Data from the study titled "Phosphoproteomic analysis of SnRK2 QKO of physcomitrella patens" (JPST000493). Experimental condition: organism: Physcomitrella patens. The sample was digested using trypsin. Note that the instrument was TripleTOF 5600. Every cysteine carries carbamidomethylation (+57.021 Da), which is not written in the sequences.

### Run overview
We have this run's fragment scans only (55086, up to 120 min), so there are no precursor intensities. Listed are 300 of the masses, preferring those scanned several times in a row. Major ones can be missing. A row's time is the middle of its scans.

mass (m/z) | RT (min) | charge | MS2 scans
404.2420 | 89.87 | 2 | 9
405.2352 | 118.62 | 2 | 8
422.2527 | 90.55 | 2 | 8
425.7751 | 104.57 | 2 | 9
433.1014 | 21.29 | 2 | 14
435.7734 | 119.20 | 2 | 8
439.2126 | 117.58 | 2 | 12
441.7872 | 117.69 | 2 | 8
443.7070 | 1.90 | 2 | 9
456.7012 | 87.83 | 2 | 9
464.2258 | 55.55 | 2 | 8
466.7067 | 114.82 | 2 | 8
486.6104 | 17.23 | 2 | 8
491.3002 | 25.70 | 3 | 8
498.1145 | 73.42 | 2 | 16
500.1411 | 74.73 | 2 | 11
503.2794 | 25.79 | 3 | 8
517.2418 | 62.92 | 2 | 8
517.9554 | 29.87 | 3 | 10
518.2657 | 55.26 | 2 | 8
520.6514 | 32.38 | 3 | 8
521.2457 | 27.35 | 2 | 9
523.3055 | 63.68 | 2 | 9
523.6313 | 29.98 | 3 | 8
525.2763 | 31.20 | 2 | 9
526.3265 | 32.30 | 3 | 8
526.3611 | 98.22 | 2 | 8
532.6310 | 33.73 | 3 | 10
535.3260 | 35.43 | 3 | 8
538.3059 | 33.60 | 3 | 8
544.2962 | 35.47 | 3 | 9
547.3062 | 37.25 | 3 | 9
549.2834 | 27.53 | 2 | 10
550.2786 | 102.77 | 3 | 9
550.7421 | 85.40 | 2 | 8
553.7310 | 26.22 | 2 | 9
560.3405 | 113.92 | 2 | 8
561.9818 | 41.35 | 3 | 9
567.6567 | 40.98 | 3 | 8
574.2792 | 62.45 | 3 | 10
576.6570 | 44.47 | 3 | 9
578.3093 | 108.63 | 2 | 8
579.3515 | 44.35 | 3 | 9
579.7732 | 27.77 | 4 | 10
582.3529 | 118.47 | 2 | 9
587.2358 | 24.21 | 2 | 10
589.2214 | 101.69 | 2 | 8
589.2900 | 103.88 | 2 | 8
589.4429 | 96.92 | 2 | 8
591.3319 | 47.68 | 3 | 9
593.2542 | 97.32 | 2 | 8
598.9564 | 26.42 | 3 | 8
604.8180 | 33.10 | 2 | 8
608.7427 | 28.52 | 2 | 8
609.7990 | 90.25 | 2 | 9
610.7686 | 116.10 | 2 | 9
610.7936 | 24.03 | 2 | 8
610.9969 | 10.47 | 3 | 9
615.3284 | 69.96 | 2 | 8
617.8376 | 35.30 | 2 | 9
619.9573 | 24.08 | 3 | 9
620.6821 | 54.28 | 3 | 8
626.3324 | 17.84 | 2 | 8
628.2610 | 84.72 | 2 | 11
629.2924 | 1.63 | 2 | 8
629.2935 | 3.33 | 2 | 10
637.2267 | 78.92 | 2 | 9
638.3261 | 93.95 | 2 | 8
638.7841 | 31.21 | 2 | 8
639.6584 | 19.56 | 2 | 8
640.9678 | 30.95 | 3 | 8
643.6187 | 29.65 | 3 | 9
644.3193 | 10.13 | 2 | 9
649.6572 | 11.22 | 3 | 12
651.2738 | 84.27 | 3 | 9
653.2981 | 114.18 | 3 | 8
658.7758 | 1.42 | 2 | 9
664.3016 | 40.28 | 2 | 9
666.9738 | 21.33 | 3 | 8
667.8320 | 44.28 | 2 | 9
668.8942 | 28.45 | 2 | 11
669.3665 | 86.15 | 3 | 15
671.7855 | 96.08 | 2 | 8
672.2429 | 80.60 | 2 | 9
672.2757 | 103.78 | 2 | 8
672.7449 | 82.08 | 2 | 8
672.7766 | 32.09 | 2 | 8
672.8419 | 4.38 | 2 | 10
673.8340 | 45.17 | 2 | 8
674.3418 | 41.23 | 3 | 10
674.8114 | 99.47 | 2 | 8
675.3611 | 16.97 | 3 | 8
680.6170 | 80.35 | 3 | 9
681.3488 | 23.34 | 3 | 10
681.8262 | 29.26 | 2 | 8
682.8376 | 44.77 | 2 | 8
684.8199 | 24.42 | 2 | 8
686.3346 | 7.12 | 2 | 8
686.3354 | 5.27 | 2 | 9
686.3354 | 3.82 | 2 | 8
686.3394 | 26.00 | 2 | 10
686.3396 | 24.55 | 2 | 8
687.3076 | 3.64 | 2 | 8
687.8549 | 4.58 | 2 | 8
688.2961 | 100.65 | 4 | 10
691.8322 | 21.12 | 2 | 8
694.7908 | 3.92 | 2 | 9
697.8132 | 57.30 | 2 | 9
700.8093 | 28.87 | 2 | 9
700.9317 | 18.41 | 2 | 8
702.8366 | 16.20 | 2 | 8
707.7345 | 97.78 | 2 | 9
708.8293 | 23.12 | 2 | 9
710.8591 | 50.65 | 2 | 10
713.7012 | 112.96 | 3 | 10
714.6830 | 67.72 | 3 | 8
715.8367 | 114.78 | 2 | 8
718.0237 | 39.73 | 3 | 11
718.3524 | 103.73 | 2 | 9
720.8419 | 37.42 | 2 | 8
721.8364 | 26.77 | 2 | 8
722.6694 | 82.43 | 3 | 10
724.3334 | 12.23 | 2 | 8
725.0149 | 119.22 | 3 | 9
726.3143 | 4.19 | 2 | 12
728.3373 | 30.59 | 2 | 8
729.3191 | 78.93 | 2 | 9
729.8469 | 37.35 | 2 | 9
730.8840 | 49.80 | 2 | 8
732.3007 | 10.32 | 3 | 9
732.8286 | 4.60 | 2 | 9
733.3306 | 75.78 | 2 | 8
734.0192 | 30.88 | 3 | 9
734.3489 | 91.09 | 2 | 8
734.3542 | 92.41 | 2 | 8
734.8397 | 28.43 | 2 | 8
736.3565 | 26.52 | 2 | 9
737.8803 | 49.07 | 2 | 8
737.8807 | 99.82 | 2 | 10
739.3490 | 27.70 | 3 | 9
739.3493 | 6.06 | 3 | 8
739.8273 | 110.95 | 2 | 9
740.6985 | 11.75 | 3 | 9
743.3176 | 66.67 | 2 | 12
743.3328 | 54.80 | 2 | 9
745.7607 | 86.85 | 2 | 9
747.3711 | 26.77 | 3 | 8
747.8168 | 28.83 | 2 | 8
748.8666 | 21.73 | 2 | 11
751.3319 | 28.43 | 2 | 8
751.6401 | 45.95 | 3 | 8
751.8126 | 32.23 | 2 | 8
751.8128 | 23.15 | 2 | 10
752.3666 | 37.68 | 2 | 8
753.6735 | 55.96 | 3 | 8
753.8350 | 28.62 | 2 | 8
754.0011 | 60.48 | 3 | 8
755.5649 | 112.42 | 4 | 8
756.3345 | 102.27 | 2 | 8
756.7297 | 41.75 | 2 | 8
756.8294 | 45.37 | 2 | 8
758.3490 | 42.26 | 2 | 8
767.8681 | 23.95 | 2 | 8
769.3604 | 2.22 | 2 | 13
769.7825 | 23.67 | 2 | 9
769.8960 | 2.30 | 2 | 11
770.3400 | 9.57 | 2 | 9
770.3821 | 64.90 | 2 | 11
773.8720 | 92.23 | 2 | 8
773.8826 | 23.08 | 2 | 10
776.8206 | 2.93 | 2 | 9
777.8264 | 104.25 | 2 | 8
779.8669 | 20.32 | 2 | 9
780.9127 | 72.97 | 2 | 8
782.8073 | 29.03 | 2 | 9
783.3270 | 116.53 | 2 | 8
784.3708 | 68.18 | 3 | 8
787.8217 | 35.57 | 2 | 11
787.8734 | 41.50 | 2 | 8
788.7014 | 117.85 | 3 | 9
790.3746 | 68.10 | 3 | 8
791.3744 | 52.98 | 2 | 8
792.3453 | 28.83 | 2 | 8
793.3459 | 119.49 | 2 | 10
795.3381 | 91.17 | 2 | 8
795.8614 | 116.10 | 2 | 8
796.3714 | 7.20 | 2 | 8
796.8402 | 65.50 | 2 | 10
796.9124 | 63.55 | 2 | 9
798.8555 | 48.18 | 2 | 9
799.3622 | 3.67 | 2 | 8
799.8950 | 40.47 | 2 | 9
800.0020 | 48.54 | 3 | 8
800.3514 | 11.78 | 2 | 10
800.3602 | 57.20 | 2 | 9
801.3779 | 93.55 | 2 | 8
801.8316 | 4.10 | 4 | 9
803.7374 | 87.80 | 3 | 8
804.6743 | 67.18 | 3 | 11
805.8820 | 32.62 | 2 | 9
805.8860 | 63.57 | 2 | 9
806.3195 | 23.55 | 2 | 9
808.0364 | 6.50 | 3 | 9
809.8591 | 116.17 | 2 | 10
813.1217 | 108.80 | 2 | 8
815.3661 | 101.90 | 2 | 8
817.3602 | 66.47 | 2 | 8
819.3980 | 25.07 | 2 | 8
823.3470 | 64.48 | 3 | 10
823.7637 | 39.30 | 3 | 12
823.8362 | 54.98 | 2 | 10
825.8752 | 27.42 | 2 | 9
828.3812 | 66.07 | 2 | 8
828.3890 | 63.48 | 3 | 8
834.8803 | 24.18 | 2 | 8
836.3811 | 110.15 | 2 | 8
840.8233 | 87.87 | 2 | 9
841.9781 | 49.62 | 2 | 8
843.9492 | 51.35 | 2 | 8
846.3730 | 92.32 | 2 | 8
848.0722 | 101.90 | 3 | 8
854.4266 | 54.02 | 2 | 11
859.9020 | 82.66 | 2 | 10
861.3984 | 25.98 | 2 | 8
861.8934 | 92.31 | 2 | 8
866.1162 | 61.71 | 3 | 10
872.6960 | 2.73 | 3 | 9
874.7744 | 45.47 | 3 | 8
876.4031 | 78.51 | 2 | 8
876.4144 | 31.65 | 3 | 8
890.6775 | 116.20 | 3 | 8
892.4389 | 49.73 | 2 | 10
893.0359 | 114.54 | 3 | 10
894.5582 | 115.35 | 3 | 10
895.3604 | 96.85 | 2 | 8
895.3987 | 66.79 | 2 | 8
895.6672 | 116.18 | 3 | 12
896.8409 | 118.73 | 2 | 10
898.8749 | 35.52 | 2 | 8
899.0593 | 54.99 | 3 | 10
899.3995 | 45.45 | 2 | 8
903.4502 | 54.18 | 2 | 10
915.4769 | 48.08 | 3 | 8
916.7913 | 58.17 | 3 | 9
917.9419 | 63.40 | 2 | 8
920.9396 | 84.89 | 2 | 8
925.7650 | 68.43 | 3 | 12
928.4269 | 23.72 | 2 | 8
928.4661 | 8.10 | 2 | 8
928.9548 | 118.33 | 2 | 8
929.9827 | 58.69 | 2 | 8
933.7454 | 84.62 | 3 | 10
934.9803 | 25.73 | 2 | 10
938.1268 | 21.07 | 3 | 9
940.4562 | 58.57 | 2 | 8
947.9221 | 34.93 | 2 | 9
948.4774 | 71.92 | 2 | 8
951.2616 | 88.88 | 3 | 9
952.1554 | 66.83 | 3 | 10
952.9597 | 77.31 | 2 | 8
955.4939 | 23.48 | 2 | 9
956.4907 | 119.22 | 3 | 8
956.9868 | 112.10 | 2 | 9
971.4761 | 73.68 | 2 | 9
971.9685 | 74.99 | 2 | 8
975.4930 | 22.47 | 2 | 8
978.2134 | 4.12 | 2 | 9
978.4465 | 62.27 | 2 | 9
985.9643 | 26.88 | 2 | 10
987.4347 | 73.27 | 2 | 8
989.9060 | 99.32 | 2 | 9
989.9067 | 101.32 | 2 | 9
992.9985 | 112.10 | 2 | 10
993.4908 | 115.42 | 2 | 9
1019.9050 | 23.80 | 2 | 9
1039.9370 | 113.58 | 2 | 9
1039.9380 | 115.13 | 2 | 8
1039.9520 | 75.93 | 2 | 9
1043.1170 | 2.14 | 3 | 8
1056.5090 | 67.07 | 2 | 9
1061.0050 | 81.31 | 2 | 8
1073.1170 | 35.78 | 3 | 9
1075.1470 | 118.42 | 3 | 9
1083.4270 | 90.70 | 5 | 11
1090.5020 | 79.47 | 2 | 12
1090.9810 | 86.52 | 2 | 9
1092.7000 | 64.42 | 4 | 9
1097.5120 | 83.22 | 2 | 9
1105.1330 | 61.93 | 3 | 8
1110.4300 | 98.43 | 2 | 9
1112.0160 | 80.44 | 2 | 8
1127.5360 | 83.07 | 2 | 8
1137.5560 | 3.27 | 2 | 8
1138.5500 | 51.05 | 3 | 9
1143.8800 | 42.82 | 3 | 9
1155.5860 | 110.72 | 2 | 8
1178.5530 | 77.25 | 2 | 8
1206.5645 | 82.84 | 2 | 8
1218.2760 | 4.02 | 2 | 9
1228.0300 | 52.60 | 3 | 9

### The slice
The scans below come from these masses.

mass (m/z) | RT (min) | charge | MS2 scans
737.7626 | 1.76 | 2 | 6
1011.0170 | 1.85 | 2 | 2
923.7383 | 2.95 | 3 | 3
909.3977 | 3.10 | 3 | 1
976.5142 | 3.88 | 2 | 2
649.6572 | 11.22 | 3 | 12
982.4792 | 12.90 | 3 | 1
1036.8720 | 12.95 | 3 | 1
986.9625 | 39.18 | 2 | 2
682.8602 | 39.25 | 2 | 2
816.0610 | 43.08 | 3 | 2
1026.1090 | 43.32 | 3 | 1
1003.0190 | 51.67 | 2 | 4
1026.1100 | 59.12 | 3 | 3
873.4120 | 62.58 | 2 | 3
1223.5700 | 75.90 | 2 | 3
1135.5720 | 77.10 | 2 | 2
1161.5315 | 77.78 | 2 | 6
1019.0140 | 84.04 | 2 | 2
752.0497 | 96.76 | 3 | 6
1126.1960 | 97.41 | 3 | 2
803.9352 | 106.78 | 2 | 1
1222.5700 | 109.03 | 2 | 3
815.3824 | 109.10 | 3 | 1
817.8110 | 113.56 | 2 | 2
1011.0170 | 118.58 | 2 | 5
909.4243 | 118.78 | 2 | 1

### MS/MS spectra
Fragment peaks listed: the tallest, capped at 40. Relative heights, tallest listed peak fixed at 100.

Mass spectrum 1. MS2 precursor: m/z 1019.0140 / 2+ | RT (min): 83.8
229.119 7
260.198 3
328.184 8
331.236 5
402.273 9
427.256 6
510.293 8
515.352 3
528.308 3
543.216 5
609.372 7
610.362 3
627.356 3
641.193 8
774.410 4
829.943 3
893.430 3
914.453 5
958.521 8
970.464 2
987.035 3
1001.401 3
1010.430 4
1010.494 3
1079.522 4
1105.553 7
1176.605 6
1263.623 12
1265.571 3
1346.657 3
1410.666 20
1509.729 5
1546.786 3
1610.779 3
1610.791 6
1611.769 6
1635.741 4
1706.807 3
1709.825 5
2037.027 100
Call: DLVVTVM[Oxidation]SAM[Oxidation]GEEQIAALK (confidence 0.99)
Fragment assignments: 229.119 (b2) | 260.198 (y2) | 328.184 (b3) | 331.236 (y3) | 402.273 (y4) | 427.256 (b4) | 510.293 (b5-18) | 515.352 (y5) | 528.308 (b5) | 609.372 (b6-18) | 774.410 (b7) | 914.453 (b9-18) | 958.521 (y9) | 1010.494 (p-17^2+) | 1079.522 (b10) | 1105.553 (y10) | 1176.605 (y11) | 1263.623 (y12) | 1265.571 (b12) | 1346.657 (y13-64) | 1410.666 (y13) | 1509.729 (y14) | 1546.786 (y15-64) | 1610.779 (y15) | 1635.741 (b15) | 1706.807 (b16) | 1709.825 (y16) | 2037.027 (p)

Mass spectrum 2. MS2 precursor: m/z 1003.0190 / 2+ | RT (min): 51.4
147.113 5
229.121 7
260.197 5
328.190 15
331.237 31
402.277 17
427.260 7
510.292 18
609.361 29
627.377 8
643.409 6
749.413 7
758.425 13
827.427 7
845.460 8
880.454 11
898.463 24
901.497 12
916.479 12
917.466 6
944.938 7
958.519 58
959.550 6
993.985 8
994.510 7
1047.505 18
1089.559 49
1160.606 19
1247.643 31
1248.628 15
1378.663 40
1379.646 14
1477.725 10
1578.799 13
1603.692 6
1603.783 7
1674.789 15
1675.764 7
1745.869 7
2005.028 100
Against scan 1, this peptide measures about 31.99 Da lighter. The peaks in common include that scan's b2, b3, b4, y2, y3, y4 and y9. Shifted by that mass: scan 1's b15 to 1603.783, b16 to 1674.789, y13 to 1378.663, y14 to 1477.725, y15 to 1578.799.
Call: DLVVTVMSAMGEEQIAALK (confidence 0.99)
Fragment assignments: 147.113 (y1) | 229.121 (b2) | 260.197 (y2) | 328.190 (b3) | 331.237 (y3) | 402.277 (y4) | 427.260 (b4) | 510.292 (b5-18) | 609.361 (b6-18) | 627.377 (b6) | 643.409 (y6) | 758.425 (b7) | 827.427 (b8-18) | 845.460 (b8) | 880.454 (y17-17^2+) | 898.463 (b9-18) | 901.497 (y8) | 916.479 (b9) | 958.519 (y9) | 994.510 (p-17^2+) | 1047.505 (b10) | 1089.559 (y10) | 1160.606 (y11) | 1247.643 (y12) | 1378.663 (y13) | 1477.725 (y14) | 1578.799 (y15) | 1603.783 (b15) | 1674.789 (b16) | 1745.869 (b17)

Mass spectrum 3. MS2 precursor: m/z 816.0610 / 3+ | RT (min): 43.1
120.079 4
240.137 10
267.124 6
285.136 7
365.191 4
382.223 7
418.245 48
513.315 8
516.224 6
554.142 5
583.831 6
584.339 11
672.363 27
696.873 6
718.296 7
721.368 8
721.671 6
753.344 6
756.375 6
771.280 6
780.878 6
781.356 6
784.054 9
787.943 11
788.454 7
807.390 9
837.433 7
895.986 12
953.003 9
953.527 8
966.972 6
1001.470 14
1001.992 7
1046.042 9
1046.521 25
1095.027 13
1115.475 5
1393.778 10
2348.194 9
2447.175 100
Call: GTVGEDSQLS[Phospho]PEPQRIPEITGR (confidence 0.85)
Fragment assignments: 240.137 (b3-18) | 583.831 (y10^2+) | 672.363 (y6) | 696.873 (y12^2+) | 787.943 (y14-98^2+) | 953.003 (y17-98^2+) | 1001.992 (y17^2+) | 1046.042 (y19-98^2+) | 1095.027 (y19^2+)

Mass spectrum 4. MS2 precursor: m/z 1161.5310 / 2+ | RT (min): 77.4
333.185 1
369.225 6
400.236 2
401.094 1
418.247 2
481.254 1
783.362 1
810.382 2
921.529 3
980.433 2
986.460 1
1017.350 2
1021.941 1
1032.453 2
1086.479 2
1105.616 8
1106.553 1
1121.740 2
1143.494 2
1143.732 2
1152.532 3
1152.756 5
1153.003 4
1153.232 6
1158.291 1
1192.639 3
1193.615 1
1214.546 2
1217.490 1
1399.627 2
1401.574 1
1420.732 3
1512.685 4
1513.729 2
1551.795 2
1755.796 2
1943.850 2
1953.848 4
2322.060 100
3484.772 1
Call: S[Phospho]SSSASALMDLSPSPPTSAVPPR (confidence 0.50); or SSSSAS[Phospho]ALMDLSPSPPTSAVPPR (confidence 0.20); or SSSS[Phospho]ASALMDLSPSPPTSAVPPR (confidence 0.10); or SSS[Phospho]SASALMDLSPSPPTSAVPPR (confidence 0.05)
Too few site-determining ions to place the modification firmly.
Fragment assignments under the best match: 369.225 (y3) | 921.529 (y9) | 1017.350 (b10) | 1032.453 (b11-98) | 1105.616 (y11) | 1152.532 (p-18^2+) | 1153.003 (p-17^2+) | 1192.639 (y12) | 1217.490 (b12) | 1401.574 (b14) | 1420.732 (y14) | 1551.795 (y15) | 1953.848 (b20)

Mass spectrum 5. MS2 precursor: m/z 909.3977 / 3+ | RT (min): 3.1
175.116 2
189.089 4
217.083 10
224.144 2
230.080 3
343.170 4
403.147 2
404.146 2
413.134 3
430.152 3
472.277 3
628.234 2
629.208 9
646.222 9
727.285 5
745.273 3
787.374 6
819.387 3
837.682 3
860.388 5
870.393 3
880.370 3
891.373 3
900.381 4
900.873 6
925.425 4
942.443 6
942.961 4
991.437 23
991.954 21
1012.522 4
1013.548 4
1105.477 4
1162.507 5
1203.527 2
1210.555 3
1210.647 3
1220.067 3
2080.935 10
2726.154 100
Call: SEADNEVNETTEVES[Phospho]PKGEEISPR (confidence 0.80)
Fragment assignments: 175.116 (y1) | 189.089 (a2) | 217.083 (b2) | 403.147 (b4) | 430.152 (internal-EADN) | 629.208 (b6-17) | 646.222 (b6) | 727.285 (b7-18) | 819.387 (y14^2+) | 925.425 (y16-18^2+) | 942.443 (y17-98^2+) | 991.437 (y17^2+) | 1105.477 (y19^2+) | 1162.507 (y20^2+) | 2080.935 (y18) | 2726.154 (p)

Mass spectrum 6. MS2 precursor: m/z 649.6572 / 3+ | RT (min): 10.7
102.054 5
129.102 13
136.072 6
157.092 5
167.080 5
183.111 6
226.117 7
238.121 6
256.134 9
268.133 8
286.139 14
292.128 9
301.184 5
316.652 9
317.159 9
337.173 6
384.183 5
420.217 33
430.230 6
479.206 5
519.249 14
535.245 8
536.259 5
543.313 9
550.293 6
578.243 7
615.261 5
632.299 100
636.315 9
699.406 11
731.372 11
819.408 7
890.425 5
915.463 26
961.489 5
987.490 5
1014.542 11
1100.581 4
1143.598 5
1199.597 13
Call: TPSLVKPS[Phospho]APASVPDSTGR (confidence 0.60); or TPSLVKPSAPAS[Phospho]VPDSTGR (confidence 0.15); or T[Phospho]PSLVKPSAPASVPDSTGR (confidence 0.10)
Too few site-determining ions to place the modification firmly.
Fragment assignments under the best match: 268.133 (b3-18) | 286.139 (b3) | 316.652 (y6^2+) | 420.217 (y4) | 535.245 (y5) | 615.261 (y6-17) | 632.299 (y6) | 731.372 (y7) | 890.425 (b8) | 961.489 (b9)

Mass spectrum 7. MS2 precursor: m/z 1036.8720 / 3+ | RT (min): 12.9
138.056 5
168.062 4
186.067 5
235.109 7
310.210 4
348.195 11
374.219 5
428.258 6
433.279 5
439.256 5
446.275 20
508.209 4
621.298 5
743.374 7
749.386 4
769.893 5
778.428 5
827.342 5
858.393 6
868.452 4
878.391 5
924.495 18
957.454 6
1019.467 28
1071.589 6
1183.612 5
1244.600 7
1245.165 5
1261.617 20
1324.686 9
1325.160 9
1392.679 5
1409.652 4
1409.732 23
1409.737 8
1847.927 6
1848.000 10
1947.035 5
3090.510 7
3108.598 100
Call: YAIICQENGLVPIVEPEILVDGSHSIDK (confidence 0.90)
Fragment assignments: 235.109 (b2) | 348.195 (b3) | 439.256 (internal-PIVE) | 621.298 (b5) | 743.374 (y7) | 769.893 (y14^2+) | 858.393 (y8) | 878.391 (b7) | 924.495 (y17^2+) | 957.454 (y9) | 1183.612 (y11) | 1244.600 (b11-17) | 1261.617 (b11) | 1324.686 (y24^2+) | 1392.679 (y13-17) | 1409.732 (y13) | 1848.000 (y17) | 1947.035 (y18) | 3108.598 (p)

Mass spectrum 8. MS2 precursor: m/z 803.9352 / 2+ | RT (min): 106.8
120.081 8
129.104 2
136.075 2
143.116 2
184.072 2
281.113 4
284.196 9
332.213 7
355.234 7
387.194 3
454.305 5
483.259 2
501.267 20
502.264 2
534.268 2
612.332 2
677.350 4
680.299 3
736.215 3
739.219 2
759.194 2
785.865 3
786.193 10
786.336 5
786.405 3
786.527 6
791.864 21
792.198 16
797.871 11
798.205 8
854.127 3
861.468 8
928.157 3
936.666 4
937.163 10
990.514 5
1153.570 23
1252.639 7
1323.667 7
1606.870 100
Call: GILAVYEALSEEGKK (confidence 0.90)
Fragment assignments: 129.104 (y1-18) | 136.075 (Y immonium) | 143.116 (a2) | 284.196 (b3) | 355.234 (b4) | 454.305 (b5) | 677.350 (y6) | 861.468 (y8) | 990.514 (y9) | 1153.570 (y10) | 1252.639 (y11) | 1323.667 (y12) | 1606.870 (p)

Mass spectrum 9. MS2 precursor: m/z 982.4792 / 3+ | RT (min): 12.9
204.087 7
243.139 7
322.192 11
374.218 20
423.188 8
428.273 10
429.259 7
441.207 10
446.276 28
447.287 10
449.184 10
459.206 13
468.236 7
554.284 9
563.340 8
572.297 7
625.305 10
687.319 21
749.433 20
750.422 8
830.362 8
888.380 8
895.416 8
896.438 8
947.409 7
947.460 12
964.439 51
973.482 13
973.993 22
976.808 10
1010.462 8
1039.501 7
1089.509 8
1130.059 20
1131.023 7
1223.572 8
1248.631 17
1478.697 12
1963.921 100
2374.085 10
Call: EIDTIDPPSAVAEQDDPDTWSVQLFR via the M+1 peak (confidence 0.85)
Fragment assignments: 322.192 (y2) | 459.206 (b4) | 554.284 (b5-18) | 563.340 (y4) | 572.297 (b5) | 687.319 (b6) | 749.433 (y6) | 895.416 (y15-17^2+) | 1039.501 (b10) | 1248.631 (y10) | 1478.697 (y12)

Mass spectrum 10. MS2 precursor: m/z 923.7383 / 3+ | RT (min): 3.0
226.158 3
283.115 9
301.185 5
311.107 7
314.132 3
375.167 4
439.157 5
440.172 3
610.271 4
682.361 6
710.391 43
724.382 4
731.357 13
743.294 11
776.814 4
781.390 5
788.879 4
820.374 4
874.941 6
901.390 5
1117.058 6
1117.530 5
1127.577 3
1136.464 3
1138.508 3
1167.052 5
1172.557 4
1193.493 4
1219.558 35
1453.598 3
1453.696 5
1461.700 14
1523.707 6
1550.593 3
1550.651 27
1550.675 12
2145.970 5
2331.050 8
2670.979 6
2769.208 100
Call: M[Oxidation]YQGGAGGERPVPPYGGSDS[Phospho]PPSGAGPK (confidence 0.65); or M[Oxidation]YQGGAGGERPVPPYGGS[Phospho]DSPPSGAGPK (confidence 0.25)
Too few site-determining ions to place the modification firmly.
Fragment assignments under the best match: 226.158 (y2-18) | 283.115 (a2) | 301.185 (y3) | 311.107 (b2) | 375.167 (b3-64) | 439.157 (b3) | 610.271 (b12^2+) | 710.391 (y8) | 788.879 (b15^2+) | 820.374 (y26^3+) | 1136.464 (y12) | 1193.493 (y13) | 1219.558 (b12) | 1453.598 (y15) | 1550.651 (y16) | 2145.970 (y22) | 2331.050 (y25) | 2769.208 (p)

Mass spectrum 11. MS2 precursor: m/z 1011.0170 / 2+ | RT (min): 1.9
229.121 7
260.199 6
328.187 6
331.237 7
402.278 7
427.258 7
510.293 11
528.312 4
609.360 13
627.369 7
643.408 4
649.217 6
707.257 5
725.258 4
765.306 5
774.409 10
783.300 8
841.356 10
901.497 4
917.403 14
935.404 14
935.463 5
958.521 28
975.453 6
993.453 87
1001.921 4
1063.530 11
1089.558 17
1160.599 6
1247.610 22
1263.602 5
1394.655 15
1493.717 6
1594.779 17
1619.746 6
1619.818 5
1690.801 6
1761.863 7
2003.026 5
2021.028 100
Against scan 1, this peptide measures about 15.99 Da lighter. The peaks in common include that scan's b3, b4, b5, b7, y2, y3, y4 and y9. Moved by the same mass: scan 1's b10 to 1063.530, b15 to 1619.746, b16 to 1690.801, y10 to 1089.558, y11 to 1160.599.
Call: DLVVTVM[Oxidation]SAMGEEQIAALK (confidence 0.99)
Fragment assignments: 229.121 (b2) | 260.199 (y2) | 328.187 (b3) | 331.237 (y3) | 402.278 (y4) | 427.258 (b4) | 510.293 (b5-18) | 528.312 (b5) | 609.360 (b6-18) | 627.369 (b6) | 643.408 (y6) | 774.409 (b7) | 901.497 (y8) | 958.521 (y9) | 1063.530 (b10) | 1089.558 (y10) | 1160.599 (y11) | 1247.610 (y12) | 1394.655 (y13) | 1493.717 (y14) | 1594.779 (y15) | 1619.746 (b15) | 1690.801 (b16) | 1761.863 (b17) | 2021.028 (p)

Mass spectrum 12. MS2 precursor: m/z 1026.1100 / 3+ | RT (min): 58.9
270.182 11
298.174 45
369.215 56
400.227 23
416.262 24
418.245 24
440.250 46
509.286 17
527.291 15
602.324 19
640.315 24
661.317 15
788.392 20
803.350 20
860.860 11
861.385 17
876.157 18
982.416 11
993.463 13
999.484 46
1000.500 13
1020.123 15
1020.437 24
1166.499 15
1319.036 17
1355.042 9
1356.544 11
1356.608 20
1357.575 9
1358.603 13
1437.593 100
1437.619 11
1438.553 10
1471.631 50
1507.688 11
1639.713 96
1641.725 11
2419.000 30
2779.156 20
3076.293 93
Call: [Acetyl]-AAIAASMGNGSHVM[Oxidation]DPAPSSS[Phospho]PNGEADAAVR (confidence 0.70); or [Acetyl]-AAIAASM[Oxidation]GNGSHVMDPAPSSS[Phospho]PNGEADAAVR (confidence 0.10); or [Acetyl]-AAIAASMGNGSHVM[Oxidation]DPAPSS[Phospho]SPNGEADAAVR (confidence 0.05)
Too few site-determining ions to place the modification firmly.
Fragment assignments under the best match: 270.182 (a3) | 298.174 (b3) | 369.215 (b4) | 416.262 (y4) | 440.250 (b5) | 527.291 (b6) | 602.324 (y6) | 640.315 (b7-18) | 788.392 (y8) | 803.350 (y16^2+) | 860.860 (y17^2+) | 993.463 (p-98^3+) | 999.484 (y10) | 1020.123 (p-18^3+) | 1020.437 (p-17^3+) | 1166.499 (y11) | 1319.036 (y26^2+) | 1356.608 (b14) | 1437.593 (y14) | 1437.619 (y29-18^2+) | 1471.631 (b15) | 1507.688 (y16-98) | 1639.713 (b17) | 2419.000 (y24) | 2779.156 (y28)

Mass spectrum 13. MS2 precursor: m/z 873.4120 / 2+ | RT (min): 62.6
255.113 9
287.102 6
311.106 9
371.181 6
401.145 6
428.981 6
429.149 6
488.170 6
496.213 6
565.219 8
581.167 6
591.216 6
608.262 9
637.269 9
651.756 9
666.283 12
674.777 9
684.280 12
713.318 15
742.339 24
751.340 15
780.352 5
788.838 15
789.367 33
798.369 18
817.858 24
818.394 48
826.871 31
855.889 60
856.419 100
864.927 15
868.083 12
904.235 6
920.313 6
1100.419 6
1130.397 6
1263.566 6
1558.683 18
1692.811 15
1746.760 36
Call: none found

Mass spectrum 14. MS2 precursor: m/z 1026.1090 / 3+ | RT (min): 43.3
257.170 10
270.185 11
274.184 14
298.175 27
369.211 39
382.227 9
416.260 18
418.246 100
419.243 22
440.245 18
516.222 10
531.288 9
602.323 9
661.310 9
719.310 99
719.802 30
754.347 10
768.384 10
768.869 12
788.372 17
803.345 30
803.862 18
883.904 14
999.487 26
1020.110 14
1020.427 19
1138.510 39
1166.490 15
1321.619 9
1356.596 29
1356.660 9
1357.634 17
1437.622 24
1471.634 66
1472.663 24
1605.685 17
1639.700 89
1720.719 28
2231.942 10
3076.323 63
Call: [Acetyl]-AAIAASM[Oxidation]GNGSHVMDPAPSSS[Phospho]PNGEADAAVR (confidence 0.70); or [Acetyl]-AAIAASMGNGSHVM[Oxidation]DPAPSSS[Phospho]PNGEADAAVR (confidence 0.15)
Too few site-determining ions to place the modification firmly.
Fragment assignments under the best match: 270.185 (a3) | 274.184 (y2) | 298.175 (b3) | 369.211 (b4) | 416.260 (y4) | 440.245 (b5) | 531.288 (y5) | 602.323 (y6) | 719.310 (y14^2+) | 754.347 (y16-98^2+) | 803.345 (y16^2+) | 999.487 (y10) | 1020.110 (p-18^3+) | 1020.427 (p-17^3+) | 1166.490 (y11) | 1356.596 (b14) | 1437.622 (y14) | 1471.634 (b15) | 1605.685 (y16) | 1639.700 (b17) | 1720.719 (y17) | 2231.942 (y22) | 3076.323 (p)

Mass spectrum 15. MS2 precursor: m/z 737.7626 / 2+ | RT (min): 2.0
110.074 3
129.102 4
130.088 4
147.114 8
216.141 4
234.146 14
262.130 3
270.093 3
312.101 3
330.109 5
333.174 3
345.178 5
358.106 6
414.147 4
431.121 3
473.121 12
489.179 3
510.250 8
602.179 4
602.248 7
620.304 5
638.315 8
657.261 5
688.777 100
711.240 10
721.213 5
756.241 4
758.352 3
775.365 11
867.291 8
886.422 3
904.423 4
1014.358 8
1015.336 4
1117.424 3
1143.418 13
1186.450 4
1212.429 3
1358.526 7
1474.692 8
Call: [Acetyl]-MS[Phospho]DDEHQFESK (confidence 0.99)
Fragment assignments: 110.074 (H immonium) | 129.102 (y1-18) | 130.088 (y1-17) | 147.114 (y1) | 234.146 (y2) | 345.178 (y3-18) | 358.106 (b3-98) | 510.250 (y4) | 602.179 (b5-98) | 602.248 (y10-98^2+) | 620.304 (y5-18) | 638.315 (y5) | 688.777 (p-98^2+) | 758.352 (y6-17) | 775.365 (y6) | 867.291 (b7-98) | 886.422 (y7-18) | 904.423 (y7) | 1014.358 (b8-98) | 1117.424 (y9-17) | 1143.418 (b9-98)

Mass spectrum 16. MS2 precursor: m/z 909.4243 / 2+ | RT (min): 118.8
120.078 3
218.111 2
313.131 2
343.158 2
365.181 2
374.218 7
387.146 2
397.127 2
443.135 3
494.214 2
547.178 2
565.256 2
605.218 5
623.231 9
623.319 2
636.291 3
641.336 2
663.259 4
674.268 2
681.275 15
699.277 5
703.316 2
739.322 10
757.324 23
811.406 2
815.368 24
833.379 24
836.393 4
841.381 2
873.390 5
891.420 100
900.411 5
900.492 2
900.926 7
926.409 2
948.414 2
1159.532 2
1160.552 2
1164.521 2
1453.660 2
Call: AGTGSATLSMAYAAAEFAQ (confidence 0.60)
Fragment assignments: 120.078 (F immonium) | 218.111 (y2) | 365.181 (y3) | 494.214 (y4) | 565.256 (y5) | 636.291 (y6) | 900.411 (p-18^2+) | 1164.521 (b13-18) | 1453.660 (b16)

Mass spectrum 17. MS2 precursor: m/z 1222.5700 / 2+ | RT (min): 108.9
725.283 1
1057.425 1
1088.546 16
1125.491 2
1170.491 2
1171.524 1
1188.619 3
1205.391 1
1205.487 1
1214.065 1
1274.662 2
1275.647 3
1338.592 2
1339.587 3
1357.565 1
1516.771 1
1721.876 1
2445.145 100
Call: TGYTGEDGFEISVPDESALDLTK (confidence 0.60)
Fragment assignments: 1088.546 (y10) | 1170.491 (b11) | 1214.065 (p-17^2+) | 1338.592 (b13-18) | 1516.771 (y14)

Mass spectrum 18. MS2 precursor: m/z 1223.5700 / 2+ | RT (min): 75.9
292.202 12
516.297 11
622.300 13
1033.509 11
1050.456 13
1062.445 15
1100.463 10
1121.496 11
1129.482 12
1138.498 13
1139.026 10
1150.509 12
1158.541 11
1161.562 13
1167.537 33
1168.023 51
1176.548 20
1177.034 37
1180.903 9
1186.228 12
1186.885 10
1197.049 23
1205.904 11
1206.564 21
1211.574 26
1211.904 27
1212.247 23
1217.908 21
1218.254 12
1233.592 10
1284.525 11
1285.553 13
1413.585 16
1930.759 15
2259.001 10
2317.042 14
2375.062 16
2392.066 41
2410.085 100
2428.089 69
Call: unidentified

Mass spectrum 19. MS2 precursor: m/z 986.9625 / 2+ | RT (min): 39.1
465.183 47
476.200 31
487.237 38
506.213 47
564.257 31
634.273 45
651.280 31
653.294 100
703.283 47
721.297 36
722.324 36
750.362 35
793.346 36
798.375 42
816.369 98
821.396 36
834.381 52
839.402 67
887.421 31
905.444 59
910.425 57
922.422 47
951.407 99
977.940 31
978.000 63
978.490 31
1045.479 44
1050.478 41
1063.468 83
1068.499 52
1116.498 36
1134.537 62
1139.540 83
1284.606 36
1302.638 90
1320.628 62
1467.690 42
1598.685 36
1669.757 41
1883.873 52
Call: SATESSASIASAASVFMADVA (confidence 0.99)
Fragment assignments: 465.183 (internal-FMAD) | 476.200 (b5) | 634.273 (b7) | 653.294 (y6) | 703.283 (b8-18) | 721.297 (b8) | 816.369 (b9-18) | 821.396 (y8-18) | 834.381 (b9) | 839.402 (y8) | 887.421 (b10-18) | 910.425 (y9) | 977.940 (p-18^2+) | 1045.479 (b12-18) | 1050.478 (y11-18) | 1068.499 (y11) | 1116.498 (b13-18) | 1134.537 (b13) | 1139.540 (y12) | 1302.638 (b15-18) | 1320.628 (b15) | 1467.690 (b16) | 1669.757 (b18) | 1883.873 (b20)

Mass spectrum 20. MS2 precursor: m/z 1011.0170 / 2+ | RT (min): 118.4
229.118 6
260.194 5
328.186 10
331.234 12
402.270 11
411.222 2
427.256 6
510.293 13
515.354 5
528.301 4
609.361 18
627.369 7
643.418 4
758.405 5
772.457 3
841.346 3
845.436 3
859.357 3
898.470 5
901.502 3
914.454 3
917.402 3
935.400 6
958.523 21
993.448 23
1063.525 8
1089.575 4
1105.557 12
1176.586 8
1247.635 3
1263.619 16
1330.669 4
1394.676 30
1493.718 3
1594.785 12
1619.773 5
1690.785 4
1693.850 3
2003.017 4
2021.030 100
Same precursor as scan 11, but 116 min later. A modification may sit on another residue here, which would move the fragments between the two sites. The peaks in common include that scan's y3, y4, y6, y8, y9, y13, y14 and y15.
Call: DLVVTVMSAM[Oxidation]GEEQIAALK (confidence 0.99)
Fragment assignments: 229.118 (b2) | 260.194 (y2) | 328.186 (b3) | 331.234 (y3) | 402.270 (y4) | 427.256 (b4) | 510.293 (b5-18) | 515.354 (y5) | 528.301 (b5) | 609.361 (b6-18) | 627.369 (b6) | 643.418 (y6) | 758.405 (b7) | 772.457 (y7) | 845.436 (b8) | 898.470 (b9-18) | 901.502 (y8) | 958.523 (y9) | 1063.525 (b10) | 1105.557 (y10) | 1176.586 (y11) | 1263.619 (y12) | 1330.669 (y13-64) | 1394.676 (y13) | 1493.718 (y14) | 1594.785 (y15) | 1619.773 (b15) | 1690.785 (b16) | 1693.850 (y16) | 2021.030 (p)

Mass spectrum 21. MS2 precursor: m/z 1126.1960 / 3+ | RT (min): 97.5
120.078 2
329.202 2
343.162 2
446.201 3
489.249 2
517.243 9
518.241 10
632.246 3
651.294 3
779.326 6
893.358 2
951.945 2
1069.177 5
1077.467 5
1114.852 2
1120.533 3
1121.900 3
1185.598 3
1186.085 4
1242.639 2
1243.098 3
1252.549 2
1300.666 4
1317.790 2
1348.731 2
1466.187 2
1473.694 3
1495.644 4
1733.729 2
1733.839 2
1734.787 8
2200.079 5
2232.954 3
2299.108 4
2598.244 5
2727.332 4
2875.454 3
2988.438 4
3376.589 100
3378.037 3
Call: TASEGGFENNAVATAAVLEANSM[Oxidation]EVNGRPYYK (confidence 0.90)
Fragment assignments: 120.078 (F immonium) | 779.326 (b8) | 893.358 (b9) | 1120.533 (p-17^3+) | 1185.598 (y22^2+) | 1466.187 (y27^2+) | 1473.694 (y12) | 2200.079 (y20) | 2299.108 (y21) | 2598.244 (y24) | 2727.332 (y25) | 2988.438 (y28) | 3376.589 (p)

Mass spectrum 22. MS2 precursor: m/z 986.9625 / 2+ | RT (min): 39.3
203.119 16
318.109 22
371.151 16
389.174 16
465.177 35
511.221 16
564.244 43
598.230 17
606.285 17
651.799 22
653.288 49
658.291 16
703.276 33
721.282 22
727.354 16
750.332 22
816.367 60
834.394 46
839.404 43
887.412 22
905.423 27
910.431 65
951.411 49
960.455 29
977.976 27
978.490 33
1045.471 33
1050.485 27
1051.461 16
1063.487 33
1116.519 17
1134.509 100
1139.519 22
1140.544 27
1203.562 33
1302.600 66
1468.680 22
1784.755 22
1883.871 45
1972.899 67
The same precursor as scan 19 and at about the same time. Recurring here: that scan's b9, b20, y6, y8, y9 and y12.
Call: SATESSASIASAASVFMADVA (confidence 0.90)
Fragment assignments: 318.109 (internal-MAD) | 371.151 (b4-18) | 389.174 (b4) | 465.177 (internal-FMAD) | 653.288 (y6) | 703.276 (b8-18) | 816.367 (b9-18) | 834.394 (b9) | 839.404 (y8) | 887.412 (b10-18) | 905.423 (b10) | 910.431 (y9) | 977.976 (p-18^2+) | 1045.471 (b12-18) | 1050.485 (y11-18) | 1063.487 (b12) | 1116.519 (b13-18) | 1134.509 (b13) | 1139.519 (y12) | 1203.562 (b14-18) | 1302.600 (b15-18) | 1883.871 (b20)

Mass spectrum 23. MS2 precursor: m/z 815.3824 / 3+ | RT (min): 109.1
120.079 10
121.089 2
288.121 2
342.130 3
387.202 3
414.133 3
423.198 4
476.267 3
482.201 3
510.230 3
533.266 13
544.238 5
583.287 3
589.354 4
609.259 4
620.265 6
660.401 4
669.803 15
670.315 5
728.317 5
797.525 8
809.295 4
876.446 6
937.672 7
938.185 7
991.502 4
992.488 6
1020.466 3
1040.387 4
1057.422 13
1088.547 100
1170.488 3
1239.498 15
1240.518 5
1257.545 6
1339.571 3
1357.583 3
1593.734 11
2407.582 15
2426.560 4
Call: TGYTGEDGFEISVPDESALDLTK (confidence 0.90)
Fragment assignments: 120.079 (F immonium) | 288.121 (internal-TGE) | 342.130 (internal-PDE) | 423.198 (b4) | 476.267 (y4) | 589.354 (y5) | 609.259 (b6) | 660.401 (y6) | 991.502 (y9) | 1057.422 (b10) | 1088.547 (y10) | 1170.488 (b11) | 1239.498 (b12-18) | 1257.545 (b12)

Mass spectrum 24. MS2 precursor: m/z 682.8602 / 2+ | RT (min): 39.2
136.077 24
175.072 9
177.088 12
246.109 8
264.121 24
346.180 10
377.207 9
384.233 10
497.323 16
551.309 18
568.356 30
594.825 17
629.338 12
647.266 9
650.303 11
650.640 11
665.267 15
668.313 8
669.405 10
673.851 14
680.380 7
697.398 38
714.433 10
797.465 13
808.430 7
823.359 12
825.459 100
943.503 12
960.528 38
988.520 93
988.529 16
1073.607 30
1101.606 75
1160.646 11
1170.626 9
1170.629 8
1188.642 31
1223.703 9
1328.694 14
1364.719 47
Call: RVQLAEQYLSSA (confidence 0.99)
Fragment assignments: 136.077 (Y immonium) | 175.072 (internal-SS) | 177.088 (y2) | 246.109 (y3-18) | 264.121 (y3) | 377.207 (y4) | 384.233 (b3) | 497.323 (b4) | 551.309 (b9^2+) | 568.356 (b5) | 594.825 (b10^2+) | 629.338 (b11-18^2+) | 650.303 (y6-18) | 668.313 (y6) | 669.405 (a6) | 673.851 (p-18^2+) | 680.380 (b6-17) | 697.398 (b6) | 797.465 (a7) | 808.430 (b7-17) | 825.459 (b7) | 960.528 (a8) | 988.520 (b8) | 1073.607 (a9) | 1101.606 (b9) | 1160.646 (a10) | 1170.626 (b10-18) | 1188.642 (b10) | 1364.719 (p)

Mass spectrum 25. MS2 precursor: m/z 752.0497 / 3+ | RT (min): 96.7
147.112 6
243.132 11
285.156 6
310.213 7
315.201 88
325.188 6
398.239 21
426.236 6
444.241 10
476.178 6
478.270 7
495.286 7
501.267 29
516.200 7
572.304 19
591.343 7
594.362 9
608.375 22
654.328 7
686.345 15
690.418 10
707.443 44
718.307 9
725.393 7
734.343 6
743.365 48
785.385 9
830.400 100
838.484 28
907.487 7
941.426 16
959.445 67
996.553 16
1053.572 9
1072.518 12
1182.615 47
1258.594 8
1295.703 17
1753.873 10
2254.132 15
Call: LGINPIVMSAGELESGNAGEPAK (confidence 0.99)
Fragment assignments: 147.112 (y1) | 243.132 (internal-EL) | 285.156 (internal-GIN) | 310.213 (internal-PIV) | 315.201 (y3) | 325.188 (internal-INP) | 398.239 (b4) | 426.236 (y4-18) | 444.241 (y4) | 478.270 (b5-17) | 495.286 (b5) | 501.267 (y5) | 572.304 (y6) | 591.343 (b6-17) | 608.375 (b6) | 686.345 (y7) | 690.418 (b7-17) | 707.443 (b7) | 743.365 (y8) | 830.400 (y9) | 838.484 (b8) | 941.426 (y10-18) | 959.445 (y10) | 996.553 (b10) | 1053.572 (b11) | 1072.518 (y11) | 1182.615 (b12) | 1258.594 (y13) | 1295.703 (b13) | 1753.873 (b18) | 2254.132 (p)

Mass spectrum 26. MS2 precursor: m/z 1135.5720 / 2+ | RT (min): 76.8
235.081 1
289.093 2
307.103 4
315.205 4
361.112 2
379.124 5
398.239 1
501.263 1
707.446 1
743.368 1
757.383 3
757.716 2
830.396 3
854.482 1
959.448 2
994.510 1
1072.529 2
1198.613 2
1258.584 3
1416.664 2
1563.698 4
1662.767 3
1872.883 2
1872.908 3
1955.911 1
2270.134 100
Against scan 25, the neutral mass is about 16.00 Da heavier. Shared peaks include scan 25's b7, y3, y5, y8, y9, y10, y11 and y13. Shifted by that mass: scan 25's b8 to 854.482, b12 to 1198.613.
Call: LGINPIVM[Oxidation]SAGELESGNAGEPAK (confidence 0.99)
Fragment assignments: 315.205 (y3) | 398.239 (b4) | 501.263 (y5) | 707.446 (b7) | 743.368 (y8) | 830.396 (y9) | 854.482 (b8) | 959.448 (y10) | 1072.529 (y11) | 1198.613 (b12) | 1258.584 (y13) | 1416.664 (y15) | 1563.698 (y16) | 1662.767 (y17) | 1872.908 (y19) | 2270.134 (p)

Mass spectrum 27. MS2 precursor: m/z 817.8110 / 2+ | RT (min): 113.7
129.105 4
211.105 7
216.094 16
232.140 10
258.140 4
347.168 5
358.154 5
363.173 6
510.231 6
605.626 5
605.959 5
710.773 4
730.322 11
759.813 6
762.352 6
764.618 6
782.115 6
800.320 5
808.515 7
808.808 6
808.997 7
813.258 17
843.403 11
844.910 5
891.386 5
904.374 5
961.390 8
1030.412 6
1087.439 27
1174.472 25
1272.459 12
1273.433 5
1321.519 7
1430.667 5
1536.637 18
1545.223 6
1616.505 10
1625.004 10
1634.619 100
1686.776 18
Call: TNFSGS[Phospho]GSSGYYDGR (confidence 0.98)
Fragment assignments: 216.094 (b2) | 232.140 (y2) | 347.168 (y3) | 363.173 (b3) | 510.231 (y4) | 730.322 (y6) | 800.320 (y7-17) | 808.808 (p-18^2+) | 904.374 (y8) | 961.390 (y9) | 1030.412 (y10-98) | 1087.439 (y11-98) | 1174.472 (y12-98) | 1272.459 (y12) | 1321.519 (y13-98) | 1634.619 (p)

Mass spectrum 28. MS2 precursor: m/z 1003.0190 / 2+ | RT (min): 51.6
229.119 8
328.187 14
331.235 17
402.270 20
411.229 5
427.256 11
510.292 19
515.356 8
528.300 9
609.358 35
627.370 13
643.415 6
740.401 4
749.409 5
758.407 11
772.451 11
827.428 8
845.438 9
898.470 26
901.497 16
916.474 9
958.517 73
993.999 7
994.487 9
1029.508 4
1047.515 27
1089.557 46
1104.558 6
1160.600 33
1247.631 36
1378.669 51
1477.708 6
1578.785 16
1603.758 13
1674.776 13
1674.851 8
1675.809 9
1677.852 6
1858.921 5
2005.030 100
Same precursor as scan 2 and at about the same time. Shared peaks include scan 2's y6, y8, y9, y10, y11, y12, y13 and y15.
Call: DLVVTVMSAMGEEQIAALK (confidence 0.99)
Fragment assignments: 229.119 (b2) | 328.187 (b3) | 331.235 (y3) | 402.270 (y4) | 427.256 (b4) | 510.292 (b5-18) | 515.356 (y5) | 528.300 (b5) | 609.358 (b6-18) | 627.370 (b6) | 643.415 (y6) | 740.401 (b7-18) | 758.407 (b7) | 772.451 (y7) | 827.428 (b8-18) | 845.438 (b8) | 898.470 (b9-18) | 901.497 (y8) | 916.474 (b9) | 958.517 (y9) | 993.999 (p-18^2+) | 1029.508 (b10-18) | 1047.515 (b10) | 1089.557 (y10) | 1104.558 (b11) | 1160.600 (y11) | 1247.631 (y12) | 1378.669 (y13) | 1578.785 (y15) | 1603.758 (b15) | 1674.776 (b16) | 1677.852 (y16) | 1858.921 (b18) | 2005.030 (p)

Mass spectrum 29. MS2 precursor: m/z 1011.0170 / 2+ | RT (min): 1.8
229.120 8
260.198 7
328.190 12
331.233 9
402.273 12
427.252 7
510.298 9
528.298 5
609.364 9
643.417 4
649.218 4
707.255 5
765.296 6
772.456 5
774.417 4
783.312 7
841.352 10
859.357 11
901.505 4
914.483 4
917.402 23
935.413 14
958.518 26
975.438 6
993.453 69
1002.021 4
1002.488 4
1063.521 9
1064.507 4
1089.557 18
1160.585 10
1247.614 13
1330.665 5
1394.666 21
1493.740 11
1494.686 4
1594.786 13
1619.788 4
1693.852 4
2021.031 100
Same precursor as scan 11 and at about the same time. The peaks in common include scan 11's y8, y9, y10, y11, y12, y13, y14 and y15.
Call: DLVVTVM[Oxidation]SAMGEEQIAALK (confidence 0.99)
Fragment assignments: 229.120 (b2) | 260.198 (y2) | 328.190 (b3) | 331.233 (y3) | 402.273 (y4) | 427.252 (b4) | 510.298 (b5-18) | 528.298 (b5) | 609.364 (b6-18) | 643.417 (y6) | 772.456 (y7) | 774.417 (b7) | 901.505 (y8) | 914.483 (b9-18) | 958.518 (y9) | 1002.021 (p-18^2+) | 1002.488 (p-17^2+) | 1063.521 (b10) | 1089.557 (y10) | 1160.585 (y11) | 1247.614 (y12) | 1330.665 (y13-64) | 1394.666 (y13) | 1493.740 (y14) | 1594.786 (y15) | 1619.788 (b15) | 1693.852 (y16) | 2021.031 (p)

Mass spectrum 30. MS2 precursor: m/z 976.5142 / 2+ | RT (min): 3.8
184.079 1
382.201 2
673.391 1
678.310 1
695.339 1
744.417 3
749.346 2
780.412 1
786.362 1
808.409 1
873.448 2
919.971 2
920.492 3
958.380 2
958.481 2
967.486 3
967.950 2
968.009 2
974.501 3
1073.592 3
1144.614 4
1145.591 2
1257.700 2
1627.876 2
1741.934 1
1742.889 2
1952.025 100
Call: IPNGPSELAVTEAAWGLAR (confidence 0.99)
Fragment assignments: 673.391 (y6) | 678.310 (b7-17) | 695.339 (b7) | 744.417 (y7) | 808.409 (b8) | 873.448 (y8) | 919.971 (y18^2+) | 968.009 (p-17^2+) | 974.501 (y9) | 1073.592 (y10) | 1144.614 (y11) | 1257.700 (y12) | 1627.876 (y16) | 1952.025 (p)

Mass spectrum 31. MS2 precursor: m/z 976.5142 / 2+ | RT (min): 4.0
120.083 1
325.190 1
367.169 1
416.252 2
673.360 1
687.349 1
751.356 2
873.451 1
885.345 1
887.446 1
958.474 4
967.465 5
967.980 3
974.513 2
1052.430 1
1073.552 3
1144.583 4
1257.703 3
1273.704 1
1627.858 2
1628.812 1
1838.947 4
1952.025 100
The same precursor as scan 30 and at about the same time. Recurring here: scan 30's y9, y12 and y16.
Call: IPNGPSELAVTEAAWGLAR (confidence 0.90)
Fragment assignments: 325.190 (b3) | 974.513 (y9) | 1257.703 (y12) | 1627.858 (y16) | 1838.947 (y18) | 1952.025 (p)

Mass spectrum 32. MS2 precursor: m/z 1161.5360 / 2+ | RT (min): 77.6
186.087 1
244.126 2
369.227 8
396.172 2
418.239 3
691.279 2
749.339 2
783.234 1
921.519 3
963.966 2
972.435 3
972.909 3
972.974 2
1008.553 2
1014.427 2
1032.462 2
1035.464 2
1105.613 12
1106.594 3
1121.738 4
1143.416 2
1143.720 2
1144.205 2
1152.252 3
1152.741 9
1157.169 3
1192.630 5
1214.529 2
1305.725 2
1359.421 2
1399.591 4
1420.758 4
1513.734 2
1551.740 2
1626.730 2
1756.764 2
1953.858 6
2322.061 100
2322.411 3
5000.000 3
Call: S[Phospho]SSSASALMDLSPSPPTSAVPPR (confidence 0.50); or SSSSAS[Phospho]ALMDLSPSPPTSAVPPR (confidence 0.15); or SSSS[Phospho]ASALMDLSPSPPTSAVPPR (confidence 0.10); or SSS[Phospho]SASALMDLSPSPPTSAVPPR (confidence 0.05)
Too few site-determining ions to place the modification firmly.
Fragment assignments under the best match: 369.227 (y3) | 921.519 (y9) | 1008.553 (y10) | 1032.462 (b11-98) | 1105.613 (y11) | 1192.630 (y12) | 1305.725 (y13) | 1420.758 (y14) | 1953.858 (b20)

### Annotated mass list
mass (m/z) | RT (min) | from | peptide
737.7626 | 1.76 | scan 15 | [Acetyl]-MS[Phospho]DDEHQFESK
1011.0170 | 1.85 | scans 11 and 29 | DLVVTVM[Oxidation]SAMGEEQIAALK
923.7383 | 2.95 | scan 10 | M[Oxidation]YQGGAGGERPVPPYGGSDS[Phospho]PPSGAGPK (site uncertain)
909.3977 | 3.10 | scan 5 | SEADNEVNETTEVES[Phospho]PKGEEISPR (uncertain)
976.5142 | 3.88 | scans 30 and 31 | IPNGPSELAVTEAAWGLAR
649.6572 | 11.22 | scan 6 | TPSLVKPS[Phospho]APASVPDSTGR (site uncertain)
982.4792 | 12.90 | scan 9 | EIDTIDPPSAVAEQDDPDTWSVQLFR via the M+1 peak
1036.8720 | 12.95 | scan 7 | YAIICQENGLVPIVEPEILVDGSHSIDK
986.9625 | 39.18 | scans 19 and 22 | SATESSASIASAASVFMADVA
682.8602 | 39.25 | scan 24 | RVQLAEQYLSSA
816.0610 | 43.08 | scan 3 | GTVGEDSQLS[Phospho]PEPQRIPEITGR
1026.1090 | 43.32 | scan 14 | [Acetyl]-AAIAASM[Oxidation]GNGSHVMDPAPSSS[Phospho]PNGEADAAVR (site uncertain)
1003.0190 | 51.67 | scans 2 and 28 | DLVVTVMSAMGEEQIAALK
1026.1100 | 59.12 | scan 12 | [Acetyl]-AAIAASMGNGSHVM[Oxidation]DPAPSSS[Phospho]PNGEADAAVR (site uncertain)
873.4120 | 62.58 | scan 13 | unknown
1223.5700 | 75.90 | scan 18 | unknown
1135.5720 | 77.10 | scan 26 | LGINPIVM[Oxidation]SAGELESGNAGEPAK
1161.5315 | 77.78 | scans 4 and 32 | S[Phospho]SSSASALMDLSPSPPTSAVPPR (site uncertain)
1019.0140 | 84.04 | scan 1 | DLVVTVM[Oxidation]SAM[Oxidation]GEEQIAALK
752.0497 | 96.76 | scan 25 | LGINPIVMSAGELESGNAGEPAK
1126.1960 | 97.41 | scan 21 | TASEGGFENNAVATAAVLEANSM[Oxidation]EVNGRPYYK
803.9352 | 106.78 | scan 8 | GILAVYEALSEEGKK
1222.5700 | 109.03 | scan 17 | TGYTGEDGFEISVPDESALDLTK (uncertain)
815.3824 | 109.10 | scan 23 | TGYTGEDGFEISVPDESALDLTK
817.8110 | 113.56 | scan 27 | TNFSGS[Phospho]GSSGYYDGR
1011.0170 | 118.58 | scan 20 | DLVVTVMSAM[Oxidation]GEEQIAALK
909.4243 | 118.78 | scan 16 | AGTGSATLSMAYAAAEFAQ (uncertain)